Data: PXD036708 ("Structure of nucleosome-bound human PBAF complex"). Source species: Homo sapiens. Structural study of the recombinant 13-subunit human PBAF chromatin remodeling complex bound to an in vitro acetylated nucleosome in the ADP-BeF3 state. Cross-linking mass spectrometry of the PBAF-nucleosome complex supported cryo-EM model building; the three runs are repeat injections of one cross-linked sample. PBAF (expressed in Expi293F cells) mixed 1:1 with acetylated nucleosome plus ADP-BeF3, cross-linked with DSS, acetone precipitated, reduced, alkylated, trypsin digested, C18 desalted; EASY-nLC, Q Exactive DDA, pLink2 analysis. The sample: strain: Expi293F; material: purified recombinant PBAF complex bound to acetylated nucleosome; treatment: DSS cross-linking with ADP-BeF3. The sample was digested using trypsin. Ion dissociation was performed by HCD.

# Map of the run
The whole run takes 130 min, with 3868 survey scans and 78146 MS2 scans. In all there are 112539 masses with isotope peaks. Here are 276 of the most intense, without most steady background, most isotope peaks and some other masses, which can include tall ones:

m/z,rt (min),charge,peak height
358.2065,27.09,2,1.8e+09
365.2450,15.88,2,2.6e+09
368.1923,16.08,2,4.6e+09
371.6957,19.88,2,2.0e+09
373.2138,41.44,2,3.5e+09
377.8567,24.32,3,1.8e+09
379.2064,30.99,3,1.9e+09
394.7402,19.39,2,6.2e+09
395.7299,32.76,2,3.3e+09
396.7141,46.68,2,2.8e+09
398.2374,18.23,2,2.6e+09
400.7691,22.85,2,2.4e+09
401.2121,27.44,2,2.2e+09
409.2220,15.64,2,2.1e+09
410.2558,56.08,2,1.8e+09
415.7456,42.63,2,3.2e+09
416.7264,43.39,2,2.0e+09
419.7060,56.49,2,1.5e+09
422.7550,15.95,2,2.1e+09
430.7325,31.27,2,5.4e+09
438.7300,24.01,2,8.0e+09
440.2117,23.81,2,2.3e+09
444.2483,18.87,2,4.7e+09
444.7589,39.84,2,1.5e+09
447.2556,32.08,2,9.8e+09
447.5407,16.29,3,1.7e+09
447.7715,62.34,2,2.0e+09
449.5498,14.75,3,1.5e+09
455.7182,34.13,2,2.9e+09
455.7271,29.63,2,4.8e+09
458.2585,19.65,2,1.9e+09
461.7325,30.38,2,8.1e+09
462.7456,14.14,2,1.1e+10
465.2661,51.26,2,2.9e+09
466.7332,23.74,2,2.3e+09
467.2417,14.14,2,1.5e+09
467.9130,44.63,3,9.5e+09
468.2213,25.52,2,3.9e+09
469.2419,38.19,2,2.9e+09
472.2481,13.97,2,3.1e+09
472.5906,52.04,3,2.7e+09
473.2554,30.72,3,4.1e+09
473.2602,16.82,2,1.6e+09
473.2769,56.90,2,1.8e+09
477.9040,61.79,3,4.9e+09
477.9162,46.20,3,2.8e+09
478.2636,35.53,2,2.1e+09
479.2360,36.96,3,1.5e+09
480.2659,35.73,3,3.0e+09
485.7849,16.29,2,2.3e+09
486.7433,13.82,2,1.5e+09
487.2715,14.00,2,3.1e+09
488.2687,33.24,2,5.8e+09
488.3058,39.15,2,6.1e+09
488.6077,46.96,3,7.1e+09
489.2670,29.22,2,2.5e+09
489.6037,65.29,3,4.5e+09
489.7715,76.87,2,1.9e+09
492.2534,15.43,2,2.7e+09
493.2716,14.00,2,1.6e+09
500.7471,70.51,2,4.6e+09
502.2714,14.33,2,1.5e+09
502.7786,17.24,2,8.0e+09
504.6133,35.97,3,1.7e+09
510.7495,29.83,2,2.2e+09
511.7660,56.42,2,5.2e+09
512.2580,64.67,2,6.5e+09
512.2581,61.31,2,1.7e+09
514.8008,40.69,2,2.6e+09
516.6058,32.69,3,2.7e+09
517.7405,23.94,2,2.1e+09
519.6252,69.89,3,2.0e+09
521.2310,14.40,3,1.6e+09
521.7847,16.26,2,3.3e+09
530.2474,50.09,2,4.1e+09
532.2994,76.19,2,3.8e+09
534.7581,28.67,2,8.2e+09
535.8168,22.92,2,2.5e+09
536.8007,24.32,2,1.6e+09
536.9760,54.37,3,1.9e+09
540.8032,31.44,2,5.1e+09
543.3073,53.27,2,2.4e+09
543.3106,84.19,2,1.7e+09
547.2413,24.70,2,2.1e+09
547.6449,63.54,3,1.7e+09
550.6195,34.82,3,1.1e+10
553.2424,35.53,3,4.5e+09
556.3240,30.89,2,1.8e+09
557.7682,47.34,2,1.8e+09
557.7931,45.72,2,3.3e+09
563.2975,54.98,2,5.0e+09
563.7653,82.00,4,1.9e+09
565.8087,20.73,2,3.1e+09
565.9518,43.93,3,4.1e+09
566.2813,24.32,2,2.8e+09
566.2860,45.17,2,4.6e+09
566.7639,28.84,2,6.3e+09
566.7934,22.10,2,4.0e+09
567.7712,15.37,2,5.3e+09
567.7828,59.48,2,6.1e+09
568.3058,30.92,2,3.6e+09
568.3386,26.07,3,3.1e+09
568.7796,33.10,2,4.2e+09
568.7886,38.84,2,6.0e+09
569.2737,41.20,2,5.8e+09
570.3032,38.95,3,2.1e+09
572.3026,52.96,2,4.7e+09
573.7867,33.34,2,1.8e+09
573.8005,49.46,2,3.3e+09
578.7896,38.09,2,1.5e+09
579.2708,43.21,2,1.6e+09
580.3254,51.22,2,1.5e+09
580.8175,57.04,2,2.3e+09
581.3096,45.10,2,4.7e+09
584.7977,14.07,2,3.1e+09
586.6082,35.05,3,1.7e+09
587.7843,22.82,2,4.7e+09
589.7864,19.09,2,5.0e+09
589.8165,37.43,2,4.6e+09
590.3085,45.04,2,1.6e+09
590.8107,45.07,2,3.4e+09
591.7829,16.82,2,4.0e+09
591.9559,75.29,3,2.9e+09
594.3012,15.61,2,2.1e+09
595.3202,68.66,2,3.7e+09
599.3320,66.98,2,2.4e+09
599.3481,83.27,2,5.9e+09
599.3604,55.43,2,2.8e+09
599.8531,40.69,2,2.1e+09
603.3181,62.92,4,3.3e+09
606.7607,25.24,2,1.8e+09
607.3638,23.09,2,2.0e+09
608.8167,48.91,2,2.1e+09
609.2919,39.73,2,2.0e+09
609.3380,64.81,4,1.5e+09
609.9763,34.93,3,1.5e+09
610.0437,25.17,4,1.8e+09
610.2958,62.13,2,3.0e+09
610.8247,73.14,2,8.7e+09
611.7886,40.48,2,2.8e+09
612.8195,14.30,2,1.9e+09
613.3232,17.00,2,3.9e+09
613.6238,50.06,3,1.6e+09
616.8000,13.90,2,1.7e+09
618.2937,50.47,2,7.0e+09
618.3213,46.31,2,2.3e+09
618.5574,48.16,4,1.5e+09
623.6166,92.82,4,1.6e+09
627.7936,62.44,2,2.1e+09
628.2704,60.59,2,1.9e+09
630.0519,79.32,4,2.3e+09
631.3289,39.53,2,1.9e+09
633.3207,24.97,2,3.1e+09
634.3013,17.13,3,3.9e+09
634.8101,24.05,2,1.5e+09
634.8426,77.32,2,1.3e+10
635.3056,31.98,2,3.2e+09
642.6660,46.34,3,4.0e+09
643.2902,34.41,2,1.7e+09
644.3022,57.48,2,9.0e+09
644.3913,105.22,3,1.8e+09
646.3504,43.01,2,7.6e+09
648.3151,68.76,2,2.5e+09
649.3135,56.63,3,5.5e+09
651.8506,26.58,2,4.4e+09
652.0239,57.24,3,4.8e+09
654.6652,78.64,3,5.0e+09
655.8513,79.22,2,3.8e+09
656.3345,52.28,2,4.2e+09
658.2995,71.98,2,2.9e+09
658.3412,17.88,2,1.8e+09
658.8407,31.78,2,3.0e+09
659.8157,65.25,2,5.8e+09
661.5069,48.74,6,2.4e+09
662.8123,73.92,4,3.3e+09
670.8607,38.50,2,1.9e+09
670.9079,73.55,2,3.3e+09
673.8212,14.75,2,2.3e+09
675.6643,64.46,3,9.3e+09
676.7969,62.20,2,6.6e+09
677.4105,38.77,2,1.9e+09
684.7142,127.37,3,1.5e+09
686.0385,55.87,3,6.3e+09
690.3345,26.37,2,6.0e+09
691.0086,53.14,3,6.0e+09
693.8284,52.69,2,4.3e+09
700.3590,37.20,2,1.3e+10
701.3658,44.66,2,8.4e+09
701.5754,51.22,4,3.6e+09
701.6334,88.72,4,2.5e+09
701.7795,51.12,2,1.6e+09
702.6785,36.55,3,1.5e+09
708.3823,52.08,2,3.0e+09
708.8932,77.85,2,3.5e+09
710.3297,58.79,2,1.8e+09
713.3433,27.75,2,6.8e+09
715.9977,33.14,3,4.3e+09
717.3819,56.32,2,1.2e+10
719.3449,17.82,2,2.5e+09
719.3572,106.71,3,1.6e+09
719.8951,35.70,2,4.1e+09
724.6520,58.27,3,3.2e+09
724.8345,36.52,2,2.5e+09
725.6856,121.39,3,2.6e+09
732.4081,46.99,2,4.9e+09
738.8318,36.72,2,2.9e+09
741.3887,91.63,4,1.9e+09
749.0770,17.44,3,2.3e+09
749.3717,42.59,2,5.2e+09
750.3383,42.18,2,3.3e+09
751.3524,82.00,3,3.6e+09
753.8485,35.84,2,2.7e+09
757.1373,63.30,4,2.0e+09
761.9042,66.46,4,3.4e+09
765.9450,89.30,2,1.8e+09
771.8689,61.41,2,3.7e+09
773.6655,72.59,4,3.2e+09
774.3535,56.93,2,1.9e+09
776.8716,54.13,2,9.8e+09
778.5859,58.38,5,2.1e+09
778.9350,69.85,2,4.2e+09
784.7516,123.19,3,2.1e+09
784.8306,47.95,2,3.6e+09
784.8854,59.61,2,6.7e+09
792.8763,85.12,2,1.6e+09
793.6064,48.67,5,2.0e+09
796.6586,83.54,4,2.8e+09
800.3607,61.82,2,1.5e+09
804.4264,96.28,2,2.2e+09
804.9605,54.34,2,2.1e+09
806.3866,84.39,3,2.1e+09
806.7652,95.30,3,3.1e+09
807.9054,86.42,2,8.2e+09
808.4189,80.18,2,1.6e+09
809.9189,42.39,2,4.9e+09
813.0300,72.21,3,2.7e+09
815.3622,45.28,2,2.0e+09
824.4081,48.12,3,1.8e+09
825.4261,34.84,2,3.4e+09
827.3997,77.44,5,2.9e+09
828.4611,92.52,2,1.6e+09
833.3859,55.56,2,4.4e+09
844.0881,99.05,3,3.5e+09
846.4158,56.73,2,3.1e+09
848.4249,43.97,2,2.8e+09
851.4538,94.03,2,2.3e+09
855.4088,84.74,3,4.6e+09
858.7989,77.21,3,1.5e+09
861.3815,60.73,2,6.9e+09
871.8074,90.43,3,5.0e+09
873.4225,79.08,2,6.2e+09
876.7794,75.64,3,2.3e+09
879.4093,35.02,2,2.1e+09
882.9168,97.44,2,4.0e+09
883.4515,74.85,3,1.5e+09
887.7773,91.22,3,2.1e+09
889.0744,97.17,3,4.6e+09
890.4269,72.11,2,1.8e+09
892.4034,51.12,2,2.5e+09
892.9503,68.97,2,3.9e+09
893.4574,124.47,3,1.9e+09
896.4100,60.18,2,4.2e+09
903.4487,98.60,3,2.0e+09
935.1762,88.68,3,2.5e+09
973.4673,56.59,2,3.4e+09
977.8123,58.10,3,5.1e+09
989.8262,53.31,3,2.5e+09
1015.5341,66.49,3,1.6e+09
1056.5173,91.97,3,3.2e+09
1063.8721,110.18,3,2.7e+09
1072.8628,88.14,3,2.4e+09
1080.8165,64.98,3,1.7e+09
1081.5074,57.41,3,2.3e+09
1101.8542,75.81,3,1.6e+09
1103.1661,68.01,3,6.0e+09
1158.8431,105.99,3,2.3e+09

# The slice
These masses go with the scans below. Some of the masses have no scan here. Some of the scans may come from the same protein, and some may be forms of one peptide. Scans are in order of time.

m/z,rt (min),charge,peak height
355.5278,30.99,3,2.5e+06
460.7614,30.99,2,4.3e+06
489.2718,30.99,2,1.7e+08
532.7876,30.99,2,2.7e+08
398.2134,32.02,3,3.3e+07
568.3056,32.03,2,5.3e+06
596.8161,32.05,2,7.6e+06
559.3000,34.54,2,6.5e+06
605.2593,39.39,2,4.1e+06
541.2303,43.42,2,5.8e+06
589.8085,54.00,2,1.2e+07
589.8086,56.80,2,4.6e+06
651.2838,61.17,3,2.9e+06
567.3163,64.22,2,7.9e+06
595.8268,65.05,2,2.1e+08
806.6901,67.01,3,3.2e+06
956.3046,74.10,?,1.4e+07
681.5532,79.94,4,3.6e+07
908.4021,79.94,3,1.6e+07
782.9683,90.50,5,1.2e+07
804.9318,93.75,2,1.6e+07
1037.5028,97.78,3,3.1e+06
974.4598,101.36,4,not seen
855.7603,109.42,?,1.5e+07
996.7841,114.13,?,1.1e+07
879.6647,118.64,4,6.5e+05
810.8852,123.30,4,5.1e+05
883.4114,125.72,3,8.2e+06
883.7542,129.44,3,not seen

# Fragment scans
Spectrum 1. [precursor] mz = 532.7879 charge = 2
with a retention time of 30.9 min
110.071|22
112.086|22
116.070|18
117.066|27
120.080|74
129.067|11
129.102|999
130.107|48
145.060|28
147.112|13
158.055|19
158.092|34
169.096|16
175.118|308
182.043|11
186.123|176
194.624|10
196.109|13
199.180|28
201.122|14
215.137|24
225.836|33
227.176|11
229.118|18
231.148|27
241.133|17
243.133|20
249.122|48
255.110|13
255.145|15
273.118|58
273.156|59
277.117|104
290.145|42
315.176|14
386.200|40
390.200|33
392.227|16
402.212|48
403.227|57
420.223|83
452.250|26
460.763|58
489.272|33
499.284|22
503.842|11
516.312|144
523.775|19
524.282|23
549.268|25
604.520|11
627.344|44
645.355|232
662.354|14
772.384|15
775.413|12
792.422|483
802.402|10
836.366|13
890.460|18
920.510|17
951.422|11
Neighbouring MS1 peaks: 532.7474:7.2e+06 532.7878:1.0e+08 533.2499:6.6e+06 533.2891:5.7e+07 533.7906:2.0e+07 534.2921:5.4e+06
Peak identities:
ion	m/z
y1 +R	175.118
y2 +D	290.145
y3 +L	403.227
y4 +L	516.312
y5 +E	645.355
y6 +F	792.422
y7 +K	920.510
y7++	460.763
y8++ +G	489.272
b2 +SG	145.060
b3 +K	273.156
b4 +F	420.223
b5 +E	549.268
b6 +L	662.354
b8 +LD	890.460
y1-NH3	158.092
y2-NH3	273.118
y3-NH3	386.200
y4-NH3	499.284
y5-H2O	627.344
y7-NH3++	452.250
b3-H2O	255.145
b4-H2O	402.212
a2	117.066
a4	392.227
int GK	186.123
int LL-CO	199.180
int LD-CO	201.122
int EL-CO	215.137
int LL	227.176
int LD	229.118
int EL	243.133
int FE-CO	249.122
int FE	277.117
int FEL	390.200
R-NH3 immonium	112.086
F immonium	120.080
Assignment: SGKFELLDR
Reliability: confident
Could also be: nothing close
From: SWI/SNF-related matrix-associated actin-dependent regulator of chromatin subfamily A member 4 (SMARCA4, P51532) (or a close relative)

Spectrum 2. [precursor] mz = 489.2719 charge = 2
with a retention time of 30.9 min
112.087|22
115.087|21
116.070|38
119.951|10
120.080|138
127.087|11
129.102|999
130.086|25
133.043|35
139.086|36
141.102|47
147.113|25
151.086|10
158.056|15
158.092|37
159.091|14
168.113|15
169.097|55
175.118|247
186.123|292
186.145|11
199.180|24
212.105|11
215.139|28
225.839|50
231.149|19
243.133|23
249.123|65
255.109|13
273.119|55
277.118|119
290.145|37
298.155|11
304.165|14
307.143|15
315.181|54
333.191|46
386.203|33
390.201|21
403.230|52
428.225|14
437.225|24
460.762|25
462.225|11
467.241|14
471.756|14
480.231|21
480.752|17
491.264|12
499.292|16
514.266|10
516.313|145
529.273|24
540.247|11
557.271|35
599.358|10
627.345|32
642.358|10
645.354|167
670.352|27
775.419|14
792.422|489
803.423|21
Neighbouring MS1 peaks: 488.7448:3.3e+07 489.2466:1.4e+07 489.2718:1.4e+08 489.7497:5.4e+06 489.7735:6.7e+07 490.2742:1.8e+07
Against scan 1, the neutral mass is about 87.03 Da lighter. The two peak together, so the shorter may have broken off the longer in the ion source. Recurring here: scan 1's y1, y2, y3, y4, y5, y6 and y7++. Shifted by that mass: that scan's b3 to 186.123 (b2 here), b4 to 333.191 (b3 here), b8 to 803.423 (b7 here).
Peak identities:
ion	m/z
y1 +R	175.118
y2 +D	290.145
y3 +L	403.230
y4 +L	516.313
y5 +E	645.354
y6 +F	792.422
y7++ +K	460.762
b2 +GK	186.123
b3 +F	333.191
b7	803.423
y1-NH3	158.092
y2-NH3	273.119
y3-NH3	386.203
y5-H2O	627.345
b2-H2O	168.113
b2-NH3	169.097
b3-H2O	315.181
int EL-CO	215.139
int EL	243.133
int FE-CO	249.123
int FE	277.118
int FEL	390.201
R-NH3 immonium	112.087
F immonium	120.080
Assignment: GKFELLDR
Reliability: confident
Could also be: nothing close
From: SWI/SNF-related matrix-associated actin-dependent regulator of chromatin subfamily A member 4 (SMARCA4, P51532) (or a close relative)

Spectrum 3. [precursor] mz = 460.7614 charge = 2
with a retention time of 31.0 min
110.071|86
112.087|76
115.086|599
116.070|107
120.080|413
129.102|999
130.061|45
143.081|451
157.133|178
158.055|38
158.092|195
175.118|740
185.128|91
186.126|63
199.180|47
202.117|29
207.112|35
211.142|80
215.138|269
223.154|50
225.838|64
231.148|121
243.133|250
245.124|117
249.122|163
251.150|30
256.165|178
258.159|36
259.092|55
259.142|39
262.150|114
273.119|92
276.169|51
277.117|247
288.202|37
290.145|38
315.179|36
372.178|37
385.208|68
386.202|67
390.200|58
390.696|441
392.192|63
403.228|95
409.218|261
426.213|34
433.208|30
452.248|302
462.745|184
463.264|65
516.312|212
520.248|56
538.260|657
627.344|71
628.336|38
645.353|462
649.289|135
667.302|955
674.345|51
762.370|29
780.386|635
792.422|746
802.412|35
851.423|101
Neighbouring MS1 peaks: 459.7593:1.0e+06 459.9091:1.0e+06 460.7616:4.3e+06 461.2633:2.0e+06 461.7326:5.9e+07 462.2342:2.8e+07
Compared with scan 2, the neutral mass is about 57.02 Da lighter. The two peak together, so the shorter may have broken off the longer in the ion source. Shared peaks include that scan's y1, y2, y3, y4, y5 and y6. Moved by the same mass: scan 2's b3 to 276.169 (b2 here).
Peak identities:
ion	m/z
y1 +R	175.118
y2 +D	290.145
y3 +L	403.228
y4 +L	516.312
y5 +E	645.353
y6 +F	792.422
b2 +KF	276.169
y1-NH3	158.092
y2-NH3	273.119
y3-NH3	386.202
y5-H2O	627.344
b2-H2O	258.159
b2-NH3	259.142
parent-NH3++	452.248
int FEL	390.200
R-NH3 immonium	112.087
F immonium	120.080
Assignment: KFELLDR
Reliability: confident
Could also be: nothing close
From: SWI/SNF-related matrix-associated actin-dependent regulator of chromatin subfamily A member 4 (SMARCA4, P51532) (or a close relative)

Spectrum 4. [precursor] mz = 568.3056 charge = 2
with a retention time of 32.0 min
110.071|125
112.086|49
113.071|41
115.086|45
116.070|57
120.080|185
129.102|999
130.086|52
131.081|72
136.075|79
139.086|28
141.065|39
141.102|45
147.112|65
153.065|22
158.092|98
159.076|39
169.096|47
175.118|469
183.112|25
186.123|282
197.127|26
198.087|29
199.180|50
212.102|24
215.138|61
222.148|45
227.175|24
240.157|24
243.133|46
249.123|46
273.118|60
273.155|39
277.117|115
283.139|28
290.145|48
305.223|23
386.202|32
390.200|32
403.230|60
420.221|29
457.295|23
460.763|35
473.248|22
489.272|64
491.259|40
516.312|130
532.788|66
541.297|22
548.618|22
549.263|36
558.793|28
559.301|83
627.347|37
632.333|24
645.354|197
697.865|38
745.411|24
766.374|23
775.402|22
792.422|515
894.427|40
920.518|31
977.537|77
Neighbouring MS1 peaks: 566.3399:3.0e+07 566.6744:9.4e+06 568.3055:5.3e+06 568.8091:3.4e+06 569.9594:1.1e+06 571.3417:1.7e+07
Compared with scan 1, the neutral mass is about 71.04 Da heavier. The peaks in common include that scan's y2, y3, y4, y5, y6, y7, y7++ and y8++. Shifted by that mass: that scan's b4 to 491.259 (b5 here).
Peak identities:
ion	m/z
y1 +R	175.118
y2 +D	290.145
y3 +L	403.230
y4 +L	516.312
y5 +E	645.354
y6 +F	792.422
y7 +K	920.518
y7++	460.763
y8 +G	977.537
y8++	489.272
y9++ +S	532.788
b2 +AS	159.076
b5 +GKF	491.259
y1-NH3	158.092
y2-NH3	273.118
y3-NH3	386.202
y5-H2O	627.347
y6-NH3	775.402
b2-H2O	141.065
b3-H2O	198.087
b5-H2O	473.248
a2	131.081
parent-H2O++	559.301
int GK	186.123
int LL-CO	199.180
int EL-CO	215.138
int LL	227.175
int EL	243.133
int FE-CO	249.123
int SGK	273.155
int FE	277.117
int FEL	390.200
int SGKF	420.221
R-NH3 immonium	112.086
F immonium	120.080
Assignment: ASGKFELLDR
Reliability: confident
Could also be: nothing close
From: SWI/SNF-related matrix-associated actin-dependent regulator of chromatin subfamily A member 4 (SMARCA4, P51532) (or a close relative)

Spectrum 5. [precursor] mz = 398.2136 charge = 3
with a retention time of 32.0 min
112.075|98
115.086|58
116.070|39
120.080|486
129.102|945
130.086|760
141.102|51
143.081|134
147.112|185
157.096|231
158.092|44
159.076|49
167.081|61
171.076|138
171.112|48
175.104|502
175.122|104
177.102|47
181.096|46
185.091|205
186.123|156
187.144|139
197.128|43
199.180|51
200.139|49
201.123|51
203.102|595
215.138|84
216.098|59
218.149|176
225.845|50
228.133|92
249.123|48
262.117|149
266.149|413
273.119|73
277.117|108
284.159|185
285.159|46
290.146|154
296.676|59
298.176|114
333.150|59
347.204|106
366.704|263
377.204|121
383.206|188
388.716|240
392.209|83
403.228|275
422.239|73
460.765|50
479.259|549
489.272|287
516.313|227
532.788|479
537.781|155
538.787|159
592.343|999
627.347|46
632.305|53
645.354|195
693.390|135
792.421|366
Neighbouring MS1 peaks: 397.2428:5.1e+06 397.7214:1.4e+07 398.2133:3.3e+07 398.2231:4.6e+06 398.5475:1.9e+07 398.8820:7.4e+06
Relative to scan 4, this peptide measures about 57.02 Da heavier. Shared peaks include that scan's y2, y3, y4, y5, y6, y7++, y8++ and y9++. Moved by the same mass: scan 4's b2 to 216.098.
Peak identities:
ion	m/z
y2 +DR	290.146
y3 +L	403.228
y4 +L	516.313
y5 +E	645.354
y6 +F	792.421
y7++ +K	460.765
y8++ +G	489.272
y9++ +S	532.788
b2 +[+57.0215]-AS	216.098
b3 +G	273.119
y1-NH3	158.092
y5-H2O	627.347
b4-H2O	383.206
parent-H2O+++	392.209
F immonium	120.080
Assignment: [+57.0215]-ASGKFELLDR
Reliability: fairly confident
Could also be: nothing close
From: SWI/SNF-related matrix-associated actin-dependent regulator of chromatin subfamily A member 4 (SMARCA4, P51532) (or a close relative)

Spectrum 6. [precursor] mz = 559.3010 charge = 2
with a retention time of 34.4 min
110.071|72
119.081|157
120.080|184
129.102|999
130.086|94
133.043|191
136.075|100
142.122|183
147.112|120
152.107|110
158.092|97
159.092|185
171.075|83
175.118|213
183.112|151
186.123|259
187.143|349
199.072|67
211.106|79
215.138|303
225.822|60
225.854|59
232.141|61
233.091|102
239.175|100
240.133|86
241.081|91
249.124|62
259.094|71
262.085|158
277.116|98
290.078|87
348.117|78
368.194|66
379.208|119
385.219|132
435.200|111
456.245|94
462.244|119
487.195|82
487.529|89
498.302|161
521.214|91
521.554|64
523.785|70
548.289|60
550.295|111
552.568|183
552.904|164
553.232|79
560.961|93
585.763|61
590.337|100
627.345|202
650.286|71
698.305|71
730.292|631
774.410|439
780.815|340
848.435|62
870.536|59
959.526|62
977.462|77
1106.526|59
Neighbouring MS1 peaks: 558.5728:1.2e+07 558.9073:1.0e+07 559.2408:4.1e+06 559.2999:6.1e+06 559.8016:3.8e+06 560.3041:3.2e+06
Relative to scan 4, this peptide measures about 18.01 Da lighter. Shared peaks include that scan's y1. Moved by the same mass: that scan's y3 to 385.219, y4 to 498.302, y5 to 627.345, y6 to 774.410, y8 to 959.526.
Peak identities:
ion	m/z
y1 +R	175.118
y3 +LD[-18.0106]	385.219
y4 +L	498.302
y5 +E	627.345
y6 +F	774.410
y8 +GK	959.526
y9++ +S	523.785
y1-NH3	158.092
y3-NH3	368.194
parent-H2O++	550.295
F immonium	120.080
Assignment: ASGKFELLD[-18.0106]R
Reliability: fairly confident
Could also be: nothing close
From: SWI/SNF-related matrix-associated actin-dependent regulator of chromatin subfamily A member 4 (SMARCA4, P51532) (or a close relative)

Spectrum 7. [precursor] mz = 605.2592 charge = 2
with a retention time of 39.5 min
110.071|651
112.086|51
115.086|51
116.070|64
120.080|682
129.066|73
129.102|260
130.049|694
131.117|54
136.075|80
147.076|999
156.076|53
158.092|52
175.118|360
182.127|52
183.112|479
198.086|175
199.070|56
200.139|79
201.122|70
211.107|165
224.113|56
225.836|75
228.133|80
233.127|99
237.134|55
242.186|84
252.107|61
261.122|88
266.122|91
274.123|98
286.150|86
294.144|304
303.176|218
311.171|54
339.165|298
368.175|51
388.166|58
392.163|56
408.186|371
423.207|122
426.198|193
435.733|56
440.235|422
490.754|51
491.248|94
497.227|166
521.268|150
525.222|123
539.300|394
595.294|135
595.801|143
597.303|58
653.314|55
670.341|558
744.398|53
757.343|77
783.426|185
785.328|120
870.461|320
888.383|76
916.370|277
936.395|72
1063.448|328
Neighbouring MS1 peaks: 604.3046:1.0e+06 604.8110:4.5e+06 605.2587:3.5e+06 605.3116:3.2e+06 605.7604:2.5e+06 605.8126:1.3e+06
Peak identities:
ion	m/z
y1 +Q	147.076
y2 +F	294.144
y7	936.395
b2 +IC[+57.0215]	274.123
b3 +N	388.166
b4 +H	525.222
b6 +PY	785.328
b7 +M	916.370
b8 +F	1063.448
y1-H2O	129.066
y1-NH3	130.049
a4	497.227
a6	757.343
a7	888.383
int PYM	392.163
H immonium	110.071
F immonium	120.080
Y immonium	136.075
Assignment: IC[+57.0215]NHPYMFQ
Reliability: confident
Could also be: nothing close
From: SWI/SNF-related matrix-associated actin-dependent regulator of chromatin subfamily A member 4 (SMARCA4, P51532) (or a close relative)

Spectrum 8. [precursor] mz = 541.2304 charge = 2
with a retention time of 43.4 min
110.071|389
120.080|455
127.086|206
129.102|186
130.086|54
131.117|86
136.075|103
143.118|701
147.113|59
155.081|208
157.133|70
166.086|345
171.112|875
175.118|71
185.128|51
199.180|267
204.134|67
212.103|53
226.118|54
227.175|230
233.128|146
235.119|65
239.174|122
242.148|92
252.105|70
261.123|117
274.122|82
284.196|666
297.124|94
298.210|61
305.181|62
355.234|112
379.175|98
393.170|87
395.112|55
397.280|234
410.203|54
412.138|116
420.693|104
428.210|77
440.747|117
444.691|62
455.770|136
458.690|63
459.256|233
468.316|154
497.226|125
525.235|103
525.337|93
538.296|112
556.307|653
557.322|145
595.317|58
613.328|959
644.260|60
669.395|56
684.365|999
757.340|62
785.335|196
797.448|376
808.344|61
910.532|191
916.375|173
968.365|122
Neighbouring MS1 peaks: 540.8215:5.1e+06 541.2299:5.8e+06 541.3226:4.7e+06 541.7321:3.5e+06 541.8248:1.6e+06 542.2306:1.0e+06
Peak identities: nothing assigned
Assignment: unknown

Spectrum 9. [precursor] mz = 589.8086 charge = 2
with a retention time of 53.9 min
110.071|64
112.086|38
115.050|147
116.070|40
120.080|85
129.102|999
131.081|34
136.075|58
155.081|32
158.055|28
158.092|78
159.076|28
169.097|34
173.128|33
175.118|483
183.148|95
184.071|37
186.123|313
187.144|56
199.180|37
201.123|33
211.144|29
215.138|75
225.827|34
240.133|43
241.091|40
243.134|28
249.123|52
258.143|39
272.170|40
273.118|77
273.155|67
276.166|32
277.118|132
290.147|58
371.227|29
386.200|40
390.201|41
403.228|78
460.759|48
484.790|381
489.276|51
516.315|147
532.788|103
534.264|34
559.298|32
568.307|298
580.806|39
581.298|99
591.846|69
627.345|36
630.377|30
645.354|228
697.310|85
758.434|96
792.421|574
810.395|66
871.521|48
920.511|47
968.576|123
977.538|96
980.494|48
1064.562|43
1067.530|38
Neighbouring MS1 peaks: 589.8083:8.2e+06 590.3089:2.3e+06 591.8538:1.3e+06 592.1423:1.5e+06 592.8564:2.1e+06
Compared with scan 5, the neutral mass is about 14.02 Da lighter. Shared peaks include that scan's y2, y3, y4, y5, y6, y7++, y8++ and y9++.
Peak identities:
ion	m/z
y1 +R	175.118
y2 +D	290.147
y3 +L	403.228
y4 +L	516.315
y5 +E	645.354
y6 +F	792.421
y7 +K	920.511
y7++	460.759
y8 +G	977.538
y8++	489.276
y9 +S	1064.562
y9++	532.788
b1 +[+43.0058]-A	115.050
b5	534.264
y1-NH3	158.092
y2-NH3	273.118
y3-NH3	386.200
y5-H2O	627.345
b2-H2O	184.071
b3-H2O	241.091
parent-H2O++	580.806
parent-NH3++	581.298
int GK	186.123
int EL-CO	215.138
int EL	243.134
int FE-CO	249.123
int SGK	273.155
int FE	277.118
int FEL	390.201
R-NH3 immonium	112.086
F immonium	120.080
Assignment: [+43.0058]-ASGKFELLDR
Reliability: fairly confident
Could also be: nothing close
From: SWI/SNF-related matrix-associated actin-dependent regulator of chromatin subfamily A member 4 (SMARCA4, P51532) (or a close relative)

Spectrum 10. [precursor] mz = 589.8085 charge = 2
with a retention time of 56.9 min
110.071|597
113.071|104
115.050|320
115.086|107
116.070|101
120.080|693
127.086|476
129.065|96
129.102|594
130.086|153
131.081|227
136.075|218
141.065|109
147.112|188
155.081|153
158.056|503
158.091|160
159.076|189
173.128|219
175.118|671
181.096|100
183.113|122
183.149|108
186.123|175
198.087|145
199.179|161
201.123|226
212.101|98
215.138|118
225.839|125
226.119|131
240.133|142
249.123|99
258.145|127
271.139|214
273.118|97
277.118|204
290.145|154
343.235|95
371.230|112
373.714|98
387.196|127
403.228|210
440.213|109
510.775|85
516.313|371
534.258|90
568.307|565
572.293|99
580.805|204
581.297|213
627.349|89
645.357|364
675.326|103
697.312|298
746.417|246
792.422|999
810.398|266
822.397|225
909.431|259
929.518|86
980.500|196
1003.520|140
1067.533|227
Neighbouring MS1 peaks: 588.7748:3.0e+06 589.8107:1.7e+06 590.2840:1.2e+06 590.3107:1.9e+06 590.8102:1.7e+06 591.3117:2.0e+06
The same precursor as scan 9, but 3 min later. A modification may sit on another residue here, which would move the fragments between the two sites. The peaks in common include that scan's b5, y1, y2, y3, y4, y5 and y6.
Peak identities:
ion	m/z
y1 +R	175.118
y2 +D	290.145
y3 +L	403.228
y4 +L	516.313
y5 +E	645.357
y6 +F	792.422
y8++ +GK[+43.0058]	510.775
b2 +AS	159.076
b4 +GK[+43.0058]	387.196
b5 +F	534.258
y1-NH3	158.091
y2-NH3	273.118
y5-H2O	627.349
y8-NH3	1003.520
b2-H2O	141.065
b3-H2O	198.087
a2	131.081
parent-H2O++	580.805
parent-NH3++	581.297
F immonium	120.080
Assignment: ASGK[+43.0058]FELLDR
Reliability: fairly confident
Could also be: nothing close
From: SWI/SNF-related matrix-associated actin-dependent regulator of chromatin subfamily A member 4 (SMARCA4, P51532) (or a close relative)

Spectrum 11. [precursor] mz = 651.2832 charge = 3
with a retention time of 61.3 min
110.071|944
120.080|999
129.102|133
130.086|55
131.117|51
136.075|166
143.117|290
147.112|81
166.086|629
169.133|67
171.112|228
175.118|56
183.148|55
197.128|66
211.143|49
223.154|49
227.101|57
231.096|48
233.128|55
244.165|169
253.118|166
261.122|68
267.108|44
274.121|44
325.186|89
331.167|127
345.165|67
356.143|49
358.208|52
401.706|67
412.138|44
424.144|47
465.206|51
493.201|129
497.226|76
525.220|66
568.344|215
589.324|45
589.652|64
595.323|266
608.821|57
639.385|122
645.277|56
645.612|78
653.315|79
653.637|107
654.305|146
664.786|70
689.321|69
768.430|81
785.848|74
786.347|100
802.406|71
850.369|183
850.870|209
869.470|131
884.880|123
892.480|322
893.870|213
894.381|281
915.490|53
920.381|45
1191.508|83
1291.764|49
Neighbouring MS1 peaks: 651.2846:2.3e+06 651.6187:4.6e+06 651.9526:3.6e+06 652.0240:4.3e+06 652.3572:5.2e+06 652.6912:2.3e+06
Peak identities:
ion	m/z
y1 +F	166.086
y2 +S	253.118
b2 +IC[+57.0215]	274.121
b4 +NH	525.220
b9	1191.508
b10++ +H	664.786
b12++ +IE	785.848
b13++ +E	850.369
b14-H2O++	884.880
a4	497.226
parent-H2O+++	645.277
parent-NH3+++	645.612
int PY-CO	233.128
int PY	261.122
int C[+57.0215]NH	412.138
H immonium	110.071
F immonium	120.080
Y immonium	136.075
b12++ M+1	786.347
b13++ M+1	850.870
Assignment: IC[+57.0215]NHPYMFQHIEESF
Reliability: confident
Could also be: nothing close
From: SWI/SNF-related matrix-associated actin-dependent regulator of chromatin subfamily A member 4 (SMARCA4, P51532) (or a close relative)

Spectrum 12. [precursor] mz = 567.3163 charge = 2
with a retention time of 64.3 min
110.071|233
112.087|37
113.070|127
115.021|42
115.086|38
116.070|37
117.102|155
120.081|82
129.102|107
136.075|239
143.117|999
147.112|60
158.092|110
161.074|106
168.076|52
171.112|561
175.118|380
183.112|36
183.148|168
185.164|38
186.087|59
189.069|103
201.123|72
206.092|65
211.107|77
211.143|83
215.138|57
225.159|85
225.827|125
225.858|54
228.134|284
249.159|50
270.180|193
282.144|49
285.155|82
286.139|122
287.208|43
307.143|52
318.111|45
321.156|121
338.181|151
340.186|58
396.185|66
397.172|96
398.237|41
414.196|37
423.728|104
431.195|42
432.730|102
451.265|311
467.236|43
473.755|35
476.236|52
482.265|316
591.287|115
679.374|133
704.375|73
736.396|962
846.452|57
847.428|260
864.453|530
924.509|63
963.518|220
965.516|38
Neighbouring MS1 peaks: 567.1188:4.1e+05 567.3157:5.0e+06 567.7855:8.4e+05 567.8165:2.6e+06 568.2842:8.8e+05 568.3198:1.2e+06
Peak identities:
ion	m/z
y1 +R	175.118
y2 +Y	338.181
y3 +L	451.265
y5 +LD	679.374
y6 +G	736.396
y7 +Q	864.453
y7++	432.730
y8 +V	963.518
y8++	482.265
b2 +GI	171.112
b3 +V	270.180
b4 +Q	398.237
y1-NH3	158.092
y2-NH3	321.156
y7-NH3	847.428
y7-H2O++	423.728
y8-NH3++	473.755
a2	143.117
int QG	186.087
int VQ	228.134
int VQG	285.155
int GLD	286.139
int QGLD	414.196
R-NH3 immonium	112.087
Y immonium	136.075
Assignment: GIVQGLDLYR
Reliability: confident
Could also be: nothing close
From: SWI/SNF-related matrix-associated actin-dependent regulator of chromatin subfamily A member 4 (SMARCA4, P51532)

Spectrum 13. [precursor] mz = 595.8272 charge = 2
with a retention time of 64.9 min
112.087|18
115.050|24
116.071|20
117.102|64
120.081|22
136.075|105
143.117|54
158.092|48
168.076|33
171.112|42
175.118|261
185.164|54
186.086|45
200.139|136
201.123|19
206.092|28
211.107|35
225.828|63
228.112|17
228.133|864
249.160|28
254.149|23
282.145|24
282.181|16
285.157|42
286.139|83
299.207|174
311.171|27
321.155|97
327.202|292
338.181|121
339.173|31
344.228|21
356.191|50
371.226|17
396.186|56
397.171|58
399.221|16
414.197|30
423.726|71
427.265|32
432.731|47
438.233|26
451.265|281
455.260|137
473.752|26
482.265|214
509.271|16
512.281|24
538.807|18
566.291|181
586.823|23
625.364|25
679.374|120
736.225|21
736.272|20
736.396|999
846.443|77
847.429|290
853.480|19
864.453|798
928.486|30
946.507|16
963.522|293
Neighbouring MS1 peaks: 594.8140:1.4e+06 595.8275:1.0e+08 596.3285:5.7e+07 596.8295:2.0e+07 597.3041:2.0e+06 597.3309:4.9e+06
Against scan 12, the neutral mass is about 57.02 Da heavier. Shared peaks include scan 12's y2, y3, y5, y6, y7, y7++, y8 and y8++. Shifted by that mass: that scan's b2 to 228.133 (b3 here), b3 to 327.202 (b4 here), b4 to 455.260 (b5 here).
Peak identities:
ion	m/z
y1 +R	175.118
y2 +Y	338.181
y3 +L	451.265
y4 +D	566.291
y5 +L	679.374
y6 +G	736.396
y7 +Q	864.453
y7++	432.731
y8 +V	963.522
y8++	482.265
y9++ +I	538.807
b2 +GG	115.050
b3 +I	228.133
b4 +V	327.202
b5 +Q	455.260
b6 +G	512.281
b7 +L	625.364
b9 +DL	853.480
y1-NH3	158.092
y2-NH3	321.155
y7-H2O	846.443
y7-NH3	847.429
y7-H2O++	423.726
y8-NH3++	473.752
b5-NH3	438.233
a3	200.139
a4	299.207
a5	427.265
parent-H2O++	586.823
int GI-CO	143.117
int GI	171.112
int QG	186.086
int VQG	285.157
int GLD	286.139
int GLDL	399.221
int QGLD	414.197
R-NH3 immonium	112.087
Y immonium	136.075
Assignment: GGIVQGLDLYR
Reliability: confident
Could also be: nothing close
From: SWI/SNF-related matrix-associated actin-dependent regulator of chromatin subfamily A member 4 (SMARCA4, P51532)

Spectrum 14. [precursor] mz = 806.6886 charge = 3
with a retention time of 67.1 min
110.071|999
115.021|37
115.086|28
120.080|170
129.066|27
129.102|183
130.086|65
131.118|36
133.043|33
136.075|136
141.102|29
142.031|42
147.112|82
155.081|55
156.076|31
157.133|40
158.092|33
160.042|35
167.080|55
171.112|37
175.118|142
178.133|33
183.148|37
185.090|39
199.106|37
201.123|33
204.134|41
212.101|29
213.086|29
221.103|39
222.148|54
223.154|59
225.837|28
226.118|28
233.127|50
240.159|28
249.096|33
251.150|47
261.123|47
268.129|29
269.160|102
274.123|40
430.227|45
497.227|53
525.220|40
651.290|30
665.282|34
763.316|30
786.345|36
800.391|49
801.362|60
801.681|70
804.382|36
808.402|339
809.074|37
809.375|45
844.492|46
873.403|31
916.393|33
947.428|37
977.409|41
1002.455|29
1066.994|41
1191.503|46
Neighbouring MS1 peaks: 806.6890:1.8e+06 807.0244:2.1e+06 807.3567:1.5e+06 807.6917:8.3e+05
Relative to scan 11, the neutral mass is about 466.22 Da heavier. Shared peaks include scan 11's b2, b4 and b9.
Peak identities:
ion	m/z
y2 +HL	269.160
y8	977.409
y15++	947.428
b2 +IC[+57.0215]	274.123
b4 +NH	525.220
b7 +PYM	916.393
b9 +FQ	1191.503
y2-H2O	251.150
a4	497.227
H immonium	110.071
F immonium	120.080
C(cam) immonium	133.043
Y immonium	136.075
Assignment: IC[+57.0215]NHPYMFQHIEESFSEHL
Reliability: leaning
Could also be: nothing close
From: SWI/SNF-related matrix-associated actin-dependent regulator of chromatin subfamily A member 4 (SMARCA4, P51532), if the peptide is right

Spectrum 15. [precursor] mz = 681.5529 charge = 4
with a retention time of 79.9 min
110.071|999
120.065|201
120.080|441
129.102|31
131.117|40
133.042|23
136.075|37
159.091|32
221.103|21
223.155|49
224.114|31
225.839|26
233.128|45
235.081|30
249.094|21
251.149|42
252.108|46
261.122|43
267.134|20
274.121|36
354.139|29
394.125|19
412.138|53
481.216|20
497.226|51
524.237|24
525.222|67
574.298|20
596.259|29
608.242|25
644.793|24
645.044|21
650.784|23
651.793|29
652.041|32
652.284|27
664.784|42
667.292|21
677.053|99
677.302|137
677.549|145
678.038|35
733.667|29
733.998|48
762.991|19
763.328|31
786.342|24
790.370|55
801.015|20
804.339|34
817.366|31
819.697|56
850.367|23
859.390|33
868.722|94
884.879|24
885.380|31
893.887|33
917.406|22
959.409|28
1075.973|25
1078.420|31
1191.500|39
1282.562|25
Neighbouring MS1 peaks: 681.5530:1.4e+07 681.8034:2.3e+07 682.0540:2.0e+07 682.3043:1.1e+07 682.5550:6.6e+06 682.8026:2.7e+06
Relative to scan 11, the neutral mass is about 771.35 Da heavier. Shared peaks include that scan's b2, b4, b9, b10++ and b13++.
Peak identities:
ion	m/z
y1 +T	120.065
y2 +F	267.134
y5 +HLG	574.298
y7 +SE	790.370
y11	1282.562
y18+++	733.667
y20+++ +NH	817.366
b2 +IC[+57.0215]	274.121
b4 +NH	525.222
b9	1191.500
b9++	596.259
b10++ +H	664.784
b11+++ +I	481.216
b12+++ +E	524.237
b13++ +E	850.367
b14++ +S	893.887
b18+++	762.991
b20+++ +LG	819.697
b21+++ +F	868.722
b14-H2O++	884.879
b14-NH3++	885.380
a4	497.226
parent-H2O++++	677.053
parent-NH3++++	677.302
int HI-CO	223.155
int NH-CO	224.114
int PY-CO	233.128
int HI	251.149
int NH	252.108
int PY	261.122
int SEH	354.139
int C[+57.0215]NH	412.138
int PYMFQ	667.292
H immonium	110.071
F immonium	120.080
C(cam) immonium	133.042
Y immonium	136.075
parent-NH3++++ M+1	677.549
y18+++ M+1	733.998
b18+++ M+1	763.328
Assignment: IC[+57.0215]NHPYMFQHIEESFSEHLGFT
Reliability: confident
Could also be: nothing close
From: SWI/SNF-related matrix-associated actin-dependent regulator of chromatin subfamily A member 4 (SMARCA4, P51532)

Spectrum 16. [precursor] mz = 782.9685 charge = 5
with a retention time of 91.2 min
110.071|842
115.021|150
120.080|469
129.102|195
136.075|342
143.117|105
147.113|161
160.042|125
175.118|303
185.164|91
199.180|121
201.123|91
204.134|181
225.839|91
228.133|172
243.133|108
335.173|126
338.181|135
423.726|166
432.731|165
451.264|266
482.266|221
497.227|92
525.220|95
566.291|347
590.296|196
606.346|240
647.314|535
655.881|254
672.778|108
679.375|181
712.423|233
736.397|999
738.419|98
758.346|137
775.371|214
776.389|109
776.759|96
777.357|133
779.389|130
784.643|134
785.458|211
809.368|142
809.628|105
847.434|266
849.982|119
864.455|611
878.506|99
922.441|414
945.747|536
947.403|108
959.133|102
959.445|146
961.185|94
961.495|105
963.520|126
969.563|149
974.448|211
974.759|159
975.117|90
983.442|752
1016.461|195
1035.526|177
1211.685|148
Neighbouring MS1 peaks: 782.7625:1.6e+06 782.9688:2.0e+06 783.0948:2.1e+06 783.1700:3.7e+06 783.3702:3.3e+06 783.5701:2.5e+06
Compared with scan 13, this peptide measures about 2720.17 Da heavier. The peaks in common include scan 13's y3, y4, y5, y6, y7, y7++, y8 and y8++.
Peak identities:
ion	m/z
y1 +R	175.118
y2 +Y	338.181
y3 +L	451.264
y4 +D	566.291
y5 +L	679.375
y6 +G	736.397
y7 +Q	864.455
y7++	432.731
y8 +V	963.520
y8++	482.266
b4	525.220
b10++	672.778
b24+++	945.747
b25+++ +I	983.442
b26+++ +V	1016.461
y7-NH3	847.434
y7-H2O++	423.726
a4	497.227
int VQ	228.133
int IE	243.133
H immonium	110.071
F immonium	120.080
Y immonium	136.075
Assignment: IC[+57.0215]NHPYM[+15.9949]FQHIEESFSEHLGFTGGIVQGLDLYR
Reliability: fairly confident
Could also be: nothing close
From: SWI/SNF-related matrix-associated actin-dependent regulator of chromatin subfamily A member 4 (SMARCA4, P51532)

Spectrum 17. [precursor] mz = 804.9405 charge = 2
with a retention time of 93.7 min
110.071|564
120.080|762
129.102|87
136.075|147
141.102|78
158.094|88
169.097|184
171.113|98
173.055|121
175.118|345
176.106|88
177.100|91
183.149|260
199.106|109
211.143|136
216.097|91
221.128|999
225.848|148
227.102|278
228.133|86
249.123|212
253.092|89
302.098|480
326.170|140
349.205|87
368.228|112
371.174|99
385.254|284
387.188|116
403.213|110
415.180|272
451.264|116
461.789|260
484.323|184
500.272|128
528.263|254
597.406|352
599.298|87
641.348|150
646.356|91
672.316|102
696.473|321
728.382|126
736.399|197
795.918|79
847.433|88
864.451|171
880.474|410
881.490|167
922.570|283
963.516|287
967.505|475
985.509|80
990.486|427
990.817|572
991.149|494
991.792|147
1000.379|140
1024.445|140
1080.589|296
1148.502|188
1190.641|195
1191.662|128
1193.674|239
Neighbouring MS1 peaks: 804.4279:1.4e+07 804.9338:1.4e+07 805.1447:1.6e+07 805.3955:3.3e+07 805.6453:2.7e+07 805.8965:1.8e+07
Relative to scan 13, this peptide measures about 418.23 Da heavier. Recurring here: scan 13's y1, y3, y6, y7 and y8. Shifted by that mass: that scan's b3 to 646.356 (b7 here).
Peak identities:
ion	m/z
y1 +R	175.118
y3 +LY	451.264
y6 +GLD	736.399
y7 +Q	864.451
y8 +V	963.516
y11 +GGI	1190.641
b2 +LG	171.113
b7	646.356
y1-NH3	158.094
y7-NH3	847.433
F immonium	120.080
Y immonium	136.075
Assignment: LGFTGGIVQGLDLYR
Reliability: fairly confident
Could also be: nothing close
From: SWI/SNF-related matrix-associated actin-dependent regulator of chromatin subfamily A member 4 (SMARCA4, P51532)

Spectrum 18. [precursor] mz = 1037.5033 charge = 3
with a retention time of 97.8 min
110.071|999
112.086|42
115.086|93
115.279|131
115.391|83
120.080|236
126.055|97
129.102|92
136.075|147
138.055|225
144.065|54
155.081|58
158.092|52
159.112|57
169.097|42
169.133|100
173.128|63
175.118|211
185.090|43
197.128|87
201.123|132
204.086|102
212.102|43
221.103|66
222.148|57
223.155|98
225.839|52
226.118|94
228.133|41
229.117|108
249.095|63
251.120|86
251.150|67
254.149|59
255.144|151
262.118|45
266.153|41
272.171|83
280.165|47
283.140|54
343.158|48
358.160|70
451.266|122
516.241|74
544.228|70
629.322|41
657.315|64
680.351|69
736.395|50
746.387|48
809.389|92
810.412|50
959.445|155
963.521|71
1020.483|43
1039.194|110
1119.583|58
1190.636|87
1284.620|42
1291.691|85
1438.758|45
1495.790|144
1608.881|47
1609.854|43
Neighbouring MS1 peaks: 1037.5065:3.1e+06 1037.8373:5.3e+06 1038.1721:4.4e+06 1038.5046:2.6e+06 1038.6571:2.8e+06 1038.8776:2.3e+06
Compared with scan 17, this peptide measures about 1501.62 Da heavier. Shared peaks include scan 17's y1, y3, y6, y8 and y11.
Peak identities:
ion	m/z
y1 +R	175.118
y3 +LY	451.266
y6 +GLD	736.395
y8 +VQ	963.521
y11 +GGI	1190.636
y12 +T	1291.691
y13 +F	1438.758
y14 +G	1495.790
y15 +L	1608.881
b4	544.228
b5 +I	657.315
y1-NH3	158.092
a2	251.120
a5	629.322
int LD-CO	201.123
int HI-CO	223.155
int VQ	228.133
int LD	229.117
int HI	251.150
H immonium	110.071
R-NH3 immonium	112.086
F immonium	120.080
Y immonium	136.075
Assignment: MFQHIEESFSEHLGFTGGIVQGLDLYR
Reliability: fairly confident
Could also be: nothing close
From: SWI/SNF-related matrix-associated actin-dependent regulator of chromatin subfamily A member 4 (SMARCA4, P51532)

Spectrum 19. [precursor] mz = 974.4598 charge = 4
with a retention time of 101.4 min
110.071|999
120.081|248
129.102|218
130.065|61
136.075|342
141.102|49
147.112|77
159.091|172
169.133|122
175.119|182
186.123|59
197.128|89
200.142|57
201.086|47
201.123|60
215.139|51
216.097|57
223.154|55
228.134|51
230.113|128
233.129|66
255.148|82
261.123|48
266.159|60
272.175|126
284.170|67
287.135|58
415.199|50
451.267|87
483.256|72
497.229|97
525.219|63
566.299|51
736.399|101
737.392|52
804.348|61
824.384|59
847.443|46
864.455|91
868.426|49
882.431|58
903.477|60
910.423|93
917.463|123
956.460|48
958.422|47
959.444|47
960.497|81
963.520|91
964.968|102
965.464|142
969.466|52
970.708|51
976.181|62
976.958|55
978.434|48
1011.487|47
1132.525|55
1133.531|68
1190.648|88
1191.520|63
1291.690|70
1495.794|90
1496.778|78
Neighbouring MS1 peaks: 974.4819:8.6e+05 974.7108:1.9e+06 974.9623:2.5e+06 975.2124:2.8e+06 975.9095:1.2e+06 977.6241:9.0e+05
Against scan 16, the neutral mass is about 16.00 Da lighter. Recurring here: that scan's b4, y1, y3, y4, y6, y7 and y8.
Peak identities:
ion	m/z
y1 +R	175.119
y3 +LY	451.267
y4 +D	566.299
y6 +GL	736.399
y7 +Q	864.455
y8 +V	963.520
y11 +GGI	1190.648
y12 +T	1291.690
y14 +GF	1495.794
b4	525.219
b9	1191.520
y7-NH3	847.443
b15-H2O++	958.422
a4	497.229
int TGG	216.097
int VQ	228.134
int PY-CO	233.129
int PY	261.123
int PYMFQH	804.348
H immonium	110.071
F immonium	120.081
Y immonium	136.075
Assignment: IC[+57.0215]NHPYMFQHIEESFSEHLGFTGGIVQGLDLYR
Reliability: fairly confident
Could also be: nothing close
From: SWI/SNF-related matrix-associated actin-dependent regulator of chromatin subfamily A member 4 (SMARCA4, P51532)

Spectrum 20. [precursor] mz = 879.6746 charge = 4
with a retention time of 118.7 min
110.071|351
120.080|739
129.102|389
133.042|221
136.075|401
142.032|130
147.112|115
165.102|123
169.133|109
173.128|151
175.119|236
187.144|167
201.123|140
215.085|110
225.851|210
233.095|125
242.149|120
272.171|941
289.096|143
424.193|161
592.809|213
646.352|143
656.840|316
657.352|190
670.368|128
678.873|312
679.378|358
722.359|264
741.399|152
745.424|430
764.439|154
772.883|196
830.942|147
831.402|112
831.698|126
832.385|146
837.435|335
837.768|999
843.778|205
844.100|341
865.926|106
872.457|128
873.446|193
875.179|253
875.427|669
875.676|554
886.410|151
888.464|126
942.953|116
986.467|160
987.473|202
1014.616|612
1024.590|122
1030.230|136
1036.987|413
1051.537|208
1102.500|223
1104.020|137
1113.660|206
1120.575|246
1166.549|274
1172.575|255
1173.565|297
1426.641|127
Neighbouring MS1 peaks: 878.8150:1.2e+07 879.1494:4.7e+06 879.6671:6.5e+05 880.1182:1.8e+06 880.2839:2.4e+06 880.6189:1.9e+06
Peak identities:
ion	m/z
y1 +K	147.112
y5	670.368
y6 +A	741.399
y7 +F	888.464
y8 +Y	1051.537
y9 +D	1166.549
y11 +ME	1426.641
y14++ +MTI	886.410
y15++ +L	942.953
y16++ +S	986.467
y17++ +T	1036.987
y18++ +M	1102.500
b4	424.193
b7 +KVL	764.439
b9 +LF	1024.590
b10++ +C[+57.0215]	592.809
b11++ +Q	656.840
b12++ +M	722.359
b13++ +T	772.883
y1-H2O	129.102
parent-H2O++++	875.179
parent-NH3++++	875.427
H immonium	110.071
F immonium	120.080
C(cam) immonium	133.042
Y immonium	136.075
parent-NH3++++ M+1	875.676
Assignment: ATNHKVLLFC[+57.0215]QMTSLMTIMEDYFAYRGFK
Reliability: confident
Could also be: nothing close
From: SWI/SNF-related matrix-associated actin-dependent regulator of chromatin subfamily A member 4 (SMARCA4, P51532)
Probable second peptide in the scan: GALQYLVPILTQTLTK, charge 2, m/z 880.02; its peaks: b3 242.149, b6 646.352, b7 745.424, y9 1014.616

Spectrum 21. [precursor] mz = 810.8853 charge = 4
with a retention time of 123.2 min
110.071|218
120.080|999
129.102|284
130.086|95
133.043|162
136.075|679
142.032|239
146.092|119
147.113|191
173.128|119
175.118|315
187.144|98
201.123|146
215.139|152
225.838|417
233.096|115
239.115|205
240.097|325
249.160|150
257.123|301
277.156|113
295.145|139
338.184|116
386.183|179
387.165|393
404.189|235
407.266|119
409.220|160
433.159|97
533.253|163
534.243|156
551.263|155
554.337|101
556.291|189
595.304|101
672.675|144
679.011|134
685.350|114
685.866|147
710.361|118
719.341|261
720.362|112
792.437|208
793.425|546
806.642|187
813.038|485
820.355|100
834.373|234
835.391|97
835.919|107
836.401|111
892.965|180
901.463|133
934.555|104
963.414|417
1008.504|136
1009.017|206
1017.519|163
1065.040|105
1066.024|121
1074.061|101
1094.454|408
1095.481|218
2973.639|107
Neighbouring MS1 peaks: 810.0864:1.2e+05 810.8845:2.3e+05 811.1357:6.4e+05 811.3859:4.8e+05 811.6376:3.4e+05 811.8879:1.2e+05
Peak identities:
ion	m/z
y1 +R	175.118
y2 +Y	338.184
y3 +A	409.220
y4 +F	556.291
y5 +Y	719.341
y6 +D	834.373
y7 +E	963.414
y8 +M	1094.454
b8	934.555
b11++ +FC[+57.0215]Q	685.350
b15++	901.463
b17++ +MT	1017.519
b18++ +I	1074.061
b14-H2O++	835.919
b14-NH3++	836.401
b17-H2O++	1008.504
b18-H2O++	1065.040
parent-NH3++++	806.642
H immonium	110.071
F immonium	120.080
C(cam) immonium	133.043
Y immonium	136.075
Assignment: ATNH[+57.0215]KVLLFC[+57.0215]QMTSLMTIMEDYFAYR
Reliability: doubtful
Could also be: ATNHK[+57.0215]VLLFC[+57.0215]QMTSLMTIMEDYFAYR - doubtful; [+57.0215]-ATNHKVLLFC[+57.0215]QMTSLMTIMEDYFAYR - doubtful
From: SWI/SNF-related matrix-associated actin-dependent regulator of chromatin subfamily A member 4 (SMARCA4, P51532), if the peptide is right

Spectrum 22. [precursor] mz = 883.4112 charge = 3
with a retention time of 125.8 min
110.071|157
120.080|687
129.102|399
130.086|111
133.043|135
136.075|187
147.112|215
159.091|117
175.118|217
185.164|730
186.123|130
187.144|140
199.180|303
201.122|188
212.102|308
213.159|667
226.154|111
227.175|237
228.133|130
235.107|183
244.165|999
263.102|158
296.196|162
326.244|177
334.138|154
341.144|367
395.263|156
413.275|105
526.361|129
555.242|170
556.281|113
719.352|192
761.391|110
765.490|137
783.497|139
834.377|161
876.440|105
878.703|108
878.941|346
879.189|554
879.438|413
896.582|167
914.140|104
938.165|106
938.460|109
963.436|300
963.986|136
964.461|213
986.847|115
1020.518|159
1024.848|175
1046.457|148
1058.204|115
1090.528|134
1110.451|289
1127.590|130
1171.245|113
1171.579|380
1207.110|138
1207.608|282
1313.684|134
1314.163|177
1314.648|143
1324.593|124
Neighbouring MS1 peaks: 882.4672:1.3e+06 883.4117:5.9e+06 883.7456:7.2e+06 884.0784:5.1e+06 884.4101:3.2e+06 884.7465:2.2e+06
Peak identities:
ion	m/z
y1 +R	175.118
y4 +FAY	556.281
y5 +Y	719.352
y6 +D	834.377
y7 +E	963.436
y8 +M[+15.9949]	1110.451
y10 +TI	1324.593
b2 +VL	213.159
b3 +L	326.244
b6 +FC[+57.0215]Q	761.391
y8-CH4SO	1046.457
a2	185.164
F immonium	120.080
C(cam) immonium	133.043
Y immonium	136.075
Assignment: VLLFC[+57.0215]QMTSLMTIM[+15.9949]EDYFAYR
Reliability: confident
Could also be: nothing close
From: SWI/SNF-related matrix-associated actin-dependent regulator of chromatin subfamily A member 4 (SMARCA4, P51532)

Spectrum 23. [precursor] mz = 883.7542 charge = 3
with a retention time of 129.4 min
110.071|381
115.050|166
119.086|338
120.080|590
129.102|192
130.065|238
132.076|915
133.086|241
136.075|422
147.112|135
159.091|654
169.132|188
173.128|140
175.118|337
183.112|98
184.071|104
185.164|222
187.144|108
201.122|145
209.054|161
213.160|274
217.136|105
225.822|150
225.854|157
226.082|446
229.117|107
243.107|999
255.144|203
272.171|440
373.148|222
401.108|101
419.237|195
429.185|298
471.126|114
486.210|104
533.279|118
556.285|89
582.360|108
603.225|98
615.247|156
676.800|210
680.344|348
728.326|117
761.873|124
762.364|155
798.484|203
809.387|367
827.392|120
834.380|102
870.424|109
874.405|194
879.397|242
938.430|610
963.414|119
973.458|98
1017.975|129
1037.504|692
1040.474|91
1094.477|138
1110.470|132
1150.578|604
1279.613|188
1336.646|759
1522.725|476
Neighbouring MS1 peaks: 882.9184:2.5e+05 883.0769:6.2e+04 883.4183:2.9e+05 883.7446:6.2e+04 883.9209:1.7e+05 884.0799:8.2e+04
Peak identities:
ion	m/z
y1 +R	175.118
y4 +FAY	556.285
y6 +DY	834.380
y7 +E	963.414
y8 +M[+15.9949]	1110.470
y11++ +MTI	728.326
b2 +VL	213.160
a2	185.164
F immonium	120.080
Y immonium	136.075
Assignment: VLLFC[+57.0215]QMTSLMTIM[+15.9949]EDYFAYR as its M+1 isotope
Reliability: doubtful
Could also be: VLLFC[+57.0215]QMTSLM[+15.9949]TIMEDYFAYR as its M+1 isotope - doubtful
From: SWI/SNF-related matrix-associated actin-dependent regulator of chromatin subfamily A member 4 (SMARCA4, P51532), if the peptide is right

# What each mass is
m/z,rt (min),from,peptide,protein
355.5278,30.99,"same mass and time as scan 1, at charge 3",SGKFELLDR,SMARCA4 (or a close relative)
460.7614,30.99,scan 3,KFELLDR,SMARCA4 (or a close relative)
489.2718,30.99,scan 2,GKFELLDR,SMARCA4 (or a close relative)
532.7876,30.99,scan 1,SGKFELLDR,SMARCA4 (or a close relative)
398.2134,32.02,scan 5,[+57.0215]-ASGKFELLDR,SMARCA4 (or a close relative)
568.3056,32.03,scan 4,ASGKFELLDR,SMARCA4 (or a close relative)
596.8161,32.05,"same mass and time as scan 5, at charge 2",[+57.0215]-ASGKFELLDR,SMARCA4 (or a close relative)
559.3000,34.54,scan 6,ASGKFELLD[-18.0106]R,SMARCA4 (or a close relative)
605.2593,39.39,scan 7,IC[+57.0215]NHPYMFQ,SMARCA4 (or a close relative)
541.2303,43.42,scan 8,unlabelled,-
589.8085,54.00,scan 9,[+43.0058]-ASGKFELLDR,SMARCA4 (or a close relative)
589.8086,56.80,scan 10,ASGK[+43.0058]FELLDR,SMARCA4 (or a close relative)
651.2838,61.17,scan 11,IC[+57.0215]NHPYMFQHIEESF,SMARCA4 (or a close relative)
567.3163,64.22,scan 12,GIVQGLDLYR,SMARCA4
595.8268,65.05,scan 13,GGIVQGLDLYR,SMARCA4
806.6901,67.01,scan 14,IC[+57.0215]NHPYMFQHIEESFSEHL (uncertain),"SMARCA4, if the peptide is right"
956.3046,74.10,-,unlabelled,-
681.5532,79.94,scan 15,IC[+57.0215]NHPYMFQHIEESFSEHLGFT,SMARCA4
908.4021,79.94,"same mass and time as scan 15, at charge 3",IC[+57.0215]NHPYMFQHIEESFSEHLGFT,SMARCA4
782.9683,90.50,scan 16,IC[+57.0215]NHPYM[+15.9949]FQHIEESFSEHLGFTGGIVQGLDLYR,SMARCA4
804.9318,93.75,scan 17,LGFTGGIVQGLDLYR,SMARCA4
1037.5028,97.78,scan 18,MFQHIEESFSEHLGFTGGIVQGLDLYR,SMARCA4
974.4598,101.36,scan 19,IC[+57.0215]NHPYMFQHIEESFSEHLGFTGGIVQGLDLYR,SMARCA4
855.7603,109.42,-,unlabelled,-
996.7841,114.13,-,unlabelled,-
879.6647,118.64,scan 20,ATNHKVLLFC[+57.0215]QMTSLMTIMEDYFAYRGFK,SMARCA4
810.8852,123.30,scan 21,ATNH[+57.0215]KVLLFC[+57.0215]QMTSLMTIMEDYFAYR (only a guess),"SMARCA4, if the peptide is right"
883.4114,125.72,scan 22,VLLFC[+57.0215]QMTSLMTIM[+15.9949]EDYFAYR,SMARCA4
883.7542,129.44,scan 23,VLLFC[+57.0215]QMTSLMTIM[+15.9949]EDYFAYR as its M+1 isotope (only a guess),"SMARCA4, if the peptide is right"

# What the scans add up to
- Scans 1, 2, 3, 4, 5, 6, 7, 9, 10, 11, 12, 13, 15, 16, 17, 18, 19, 20 and 22: 14 peptides of SWI/SNF-related matrix-associated actin-dependent regulator of chromatin subfamily A member 4 (SMARCA4, P51532). These scans cover residues 1045-1087 and 1094-1122 of its 1647 residues. 6 of the peptides could also come from a close relative. Scans 14, 21 and 23 may belong here too.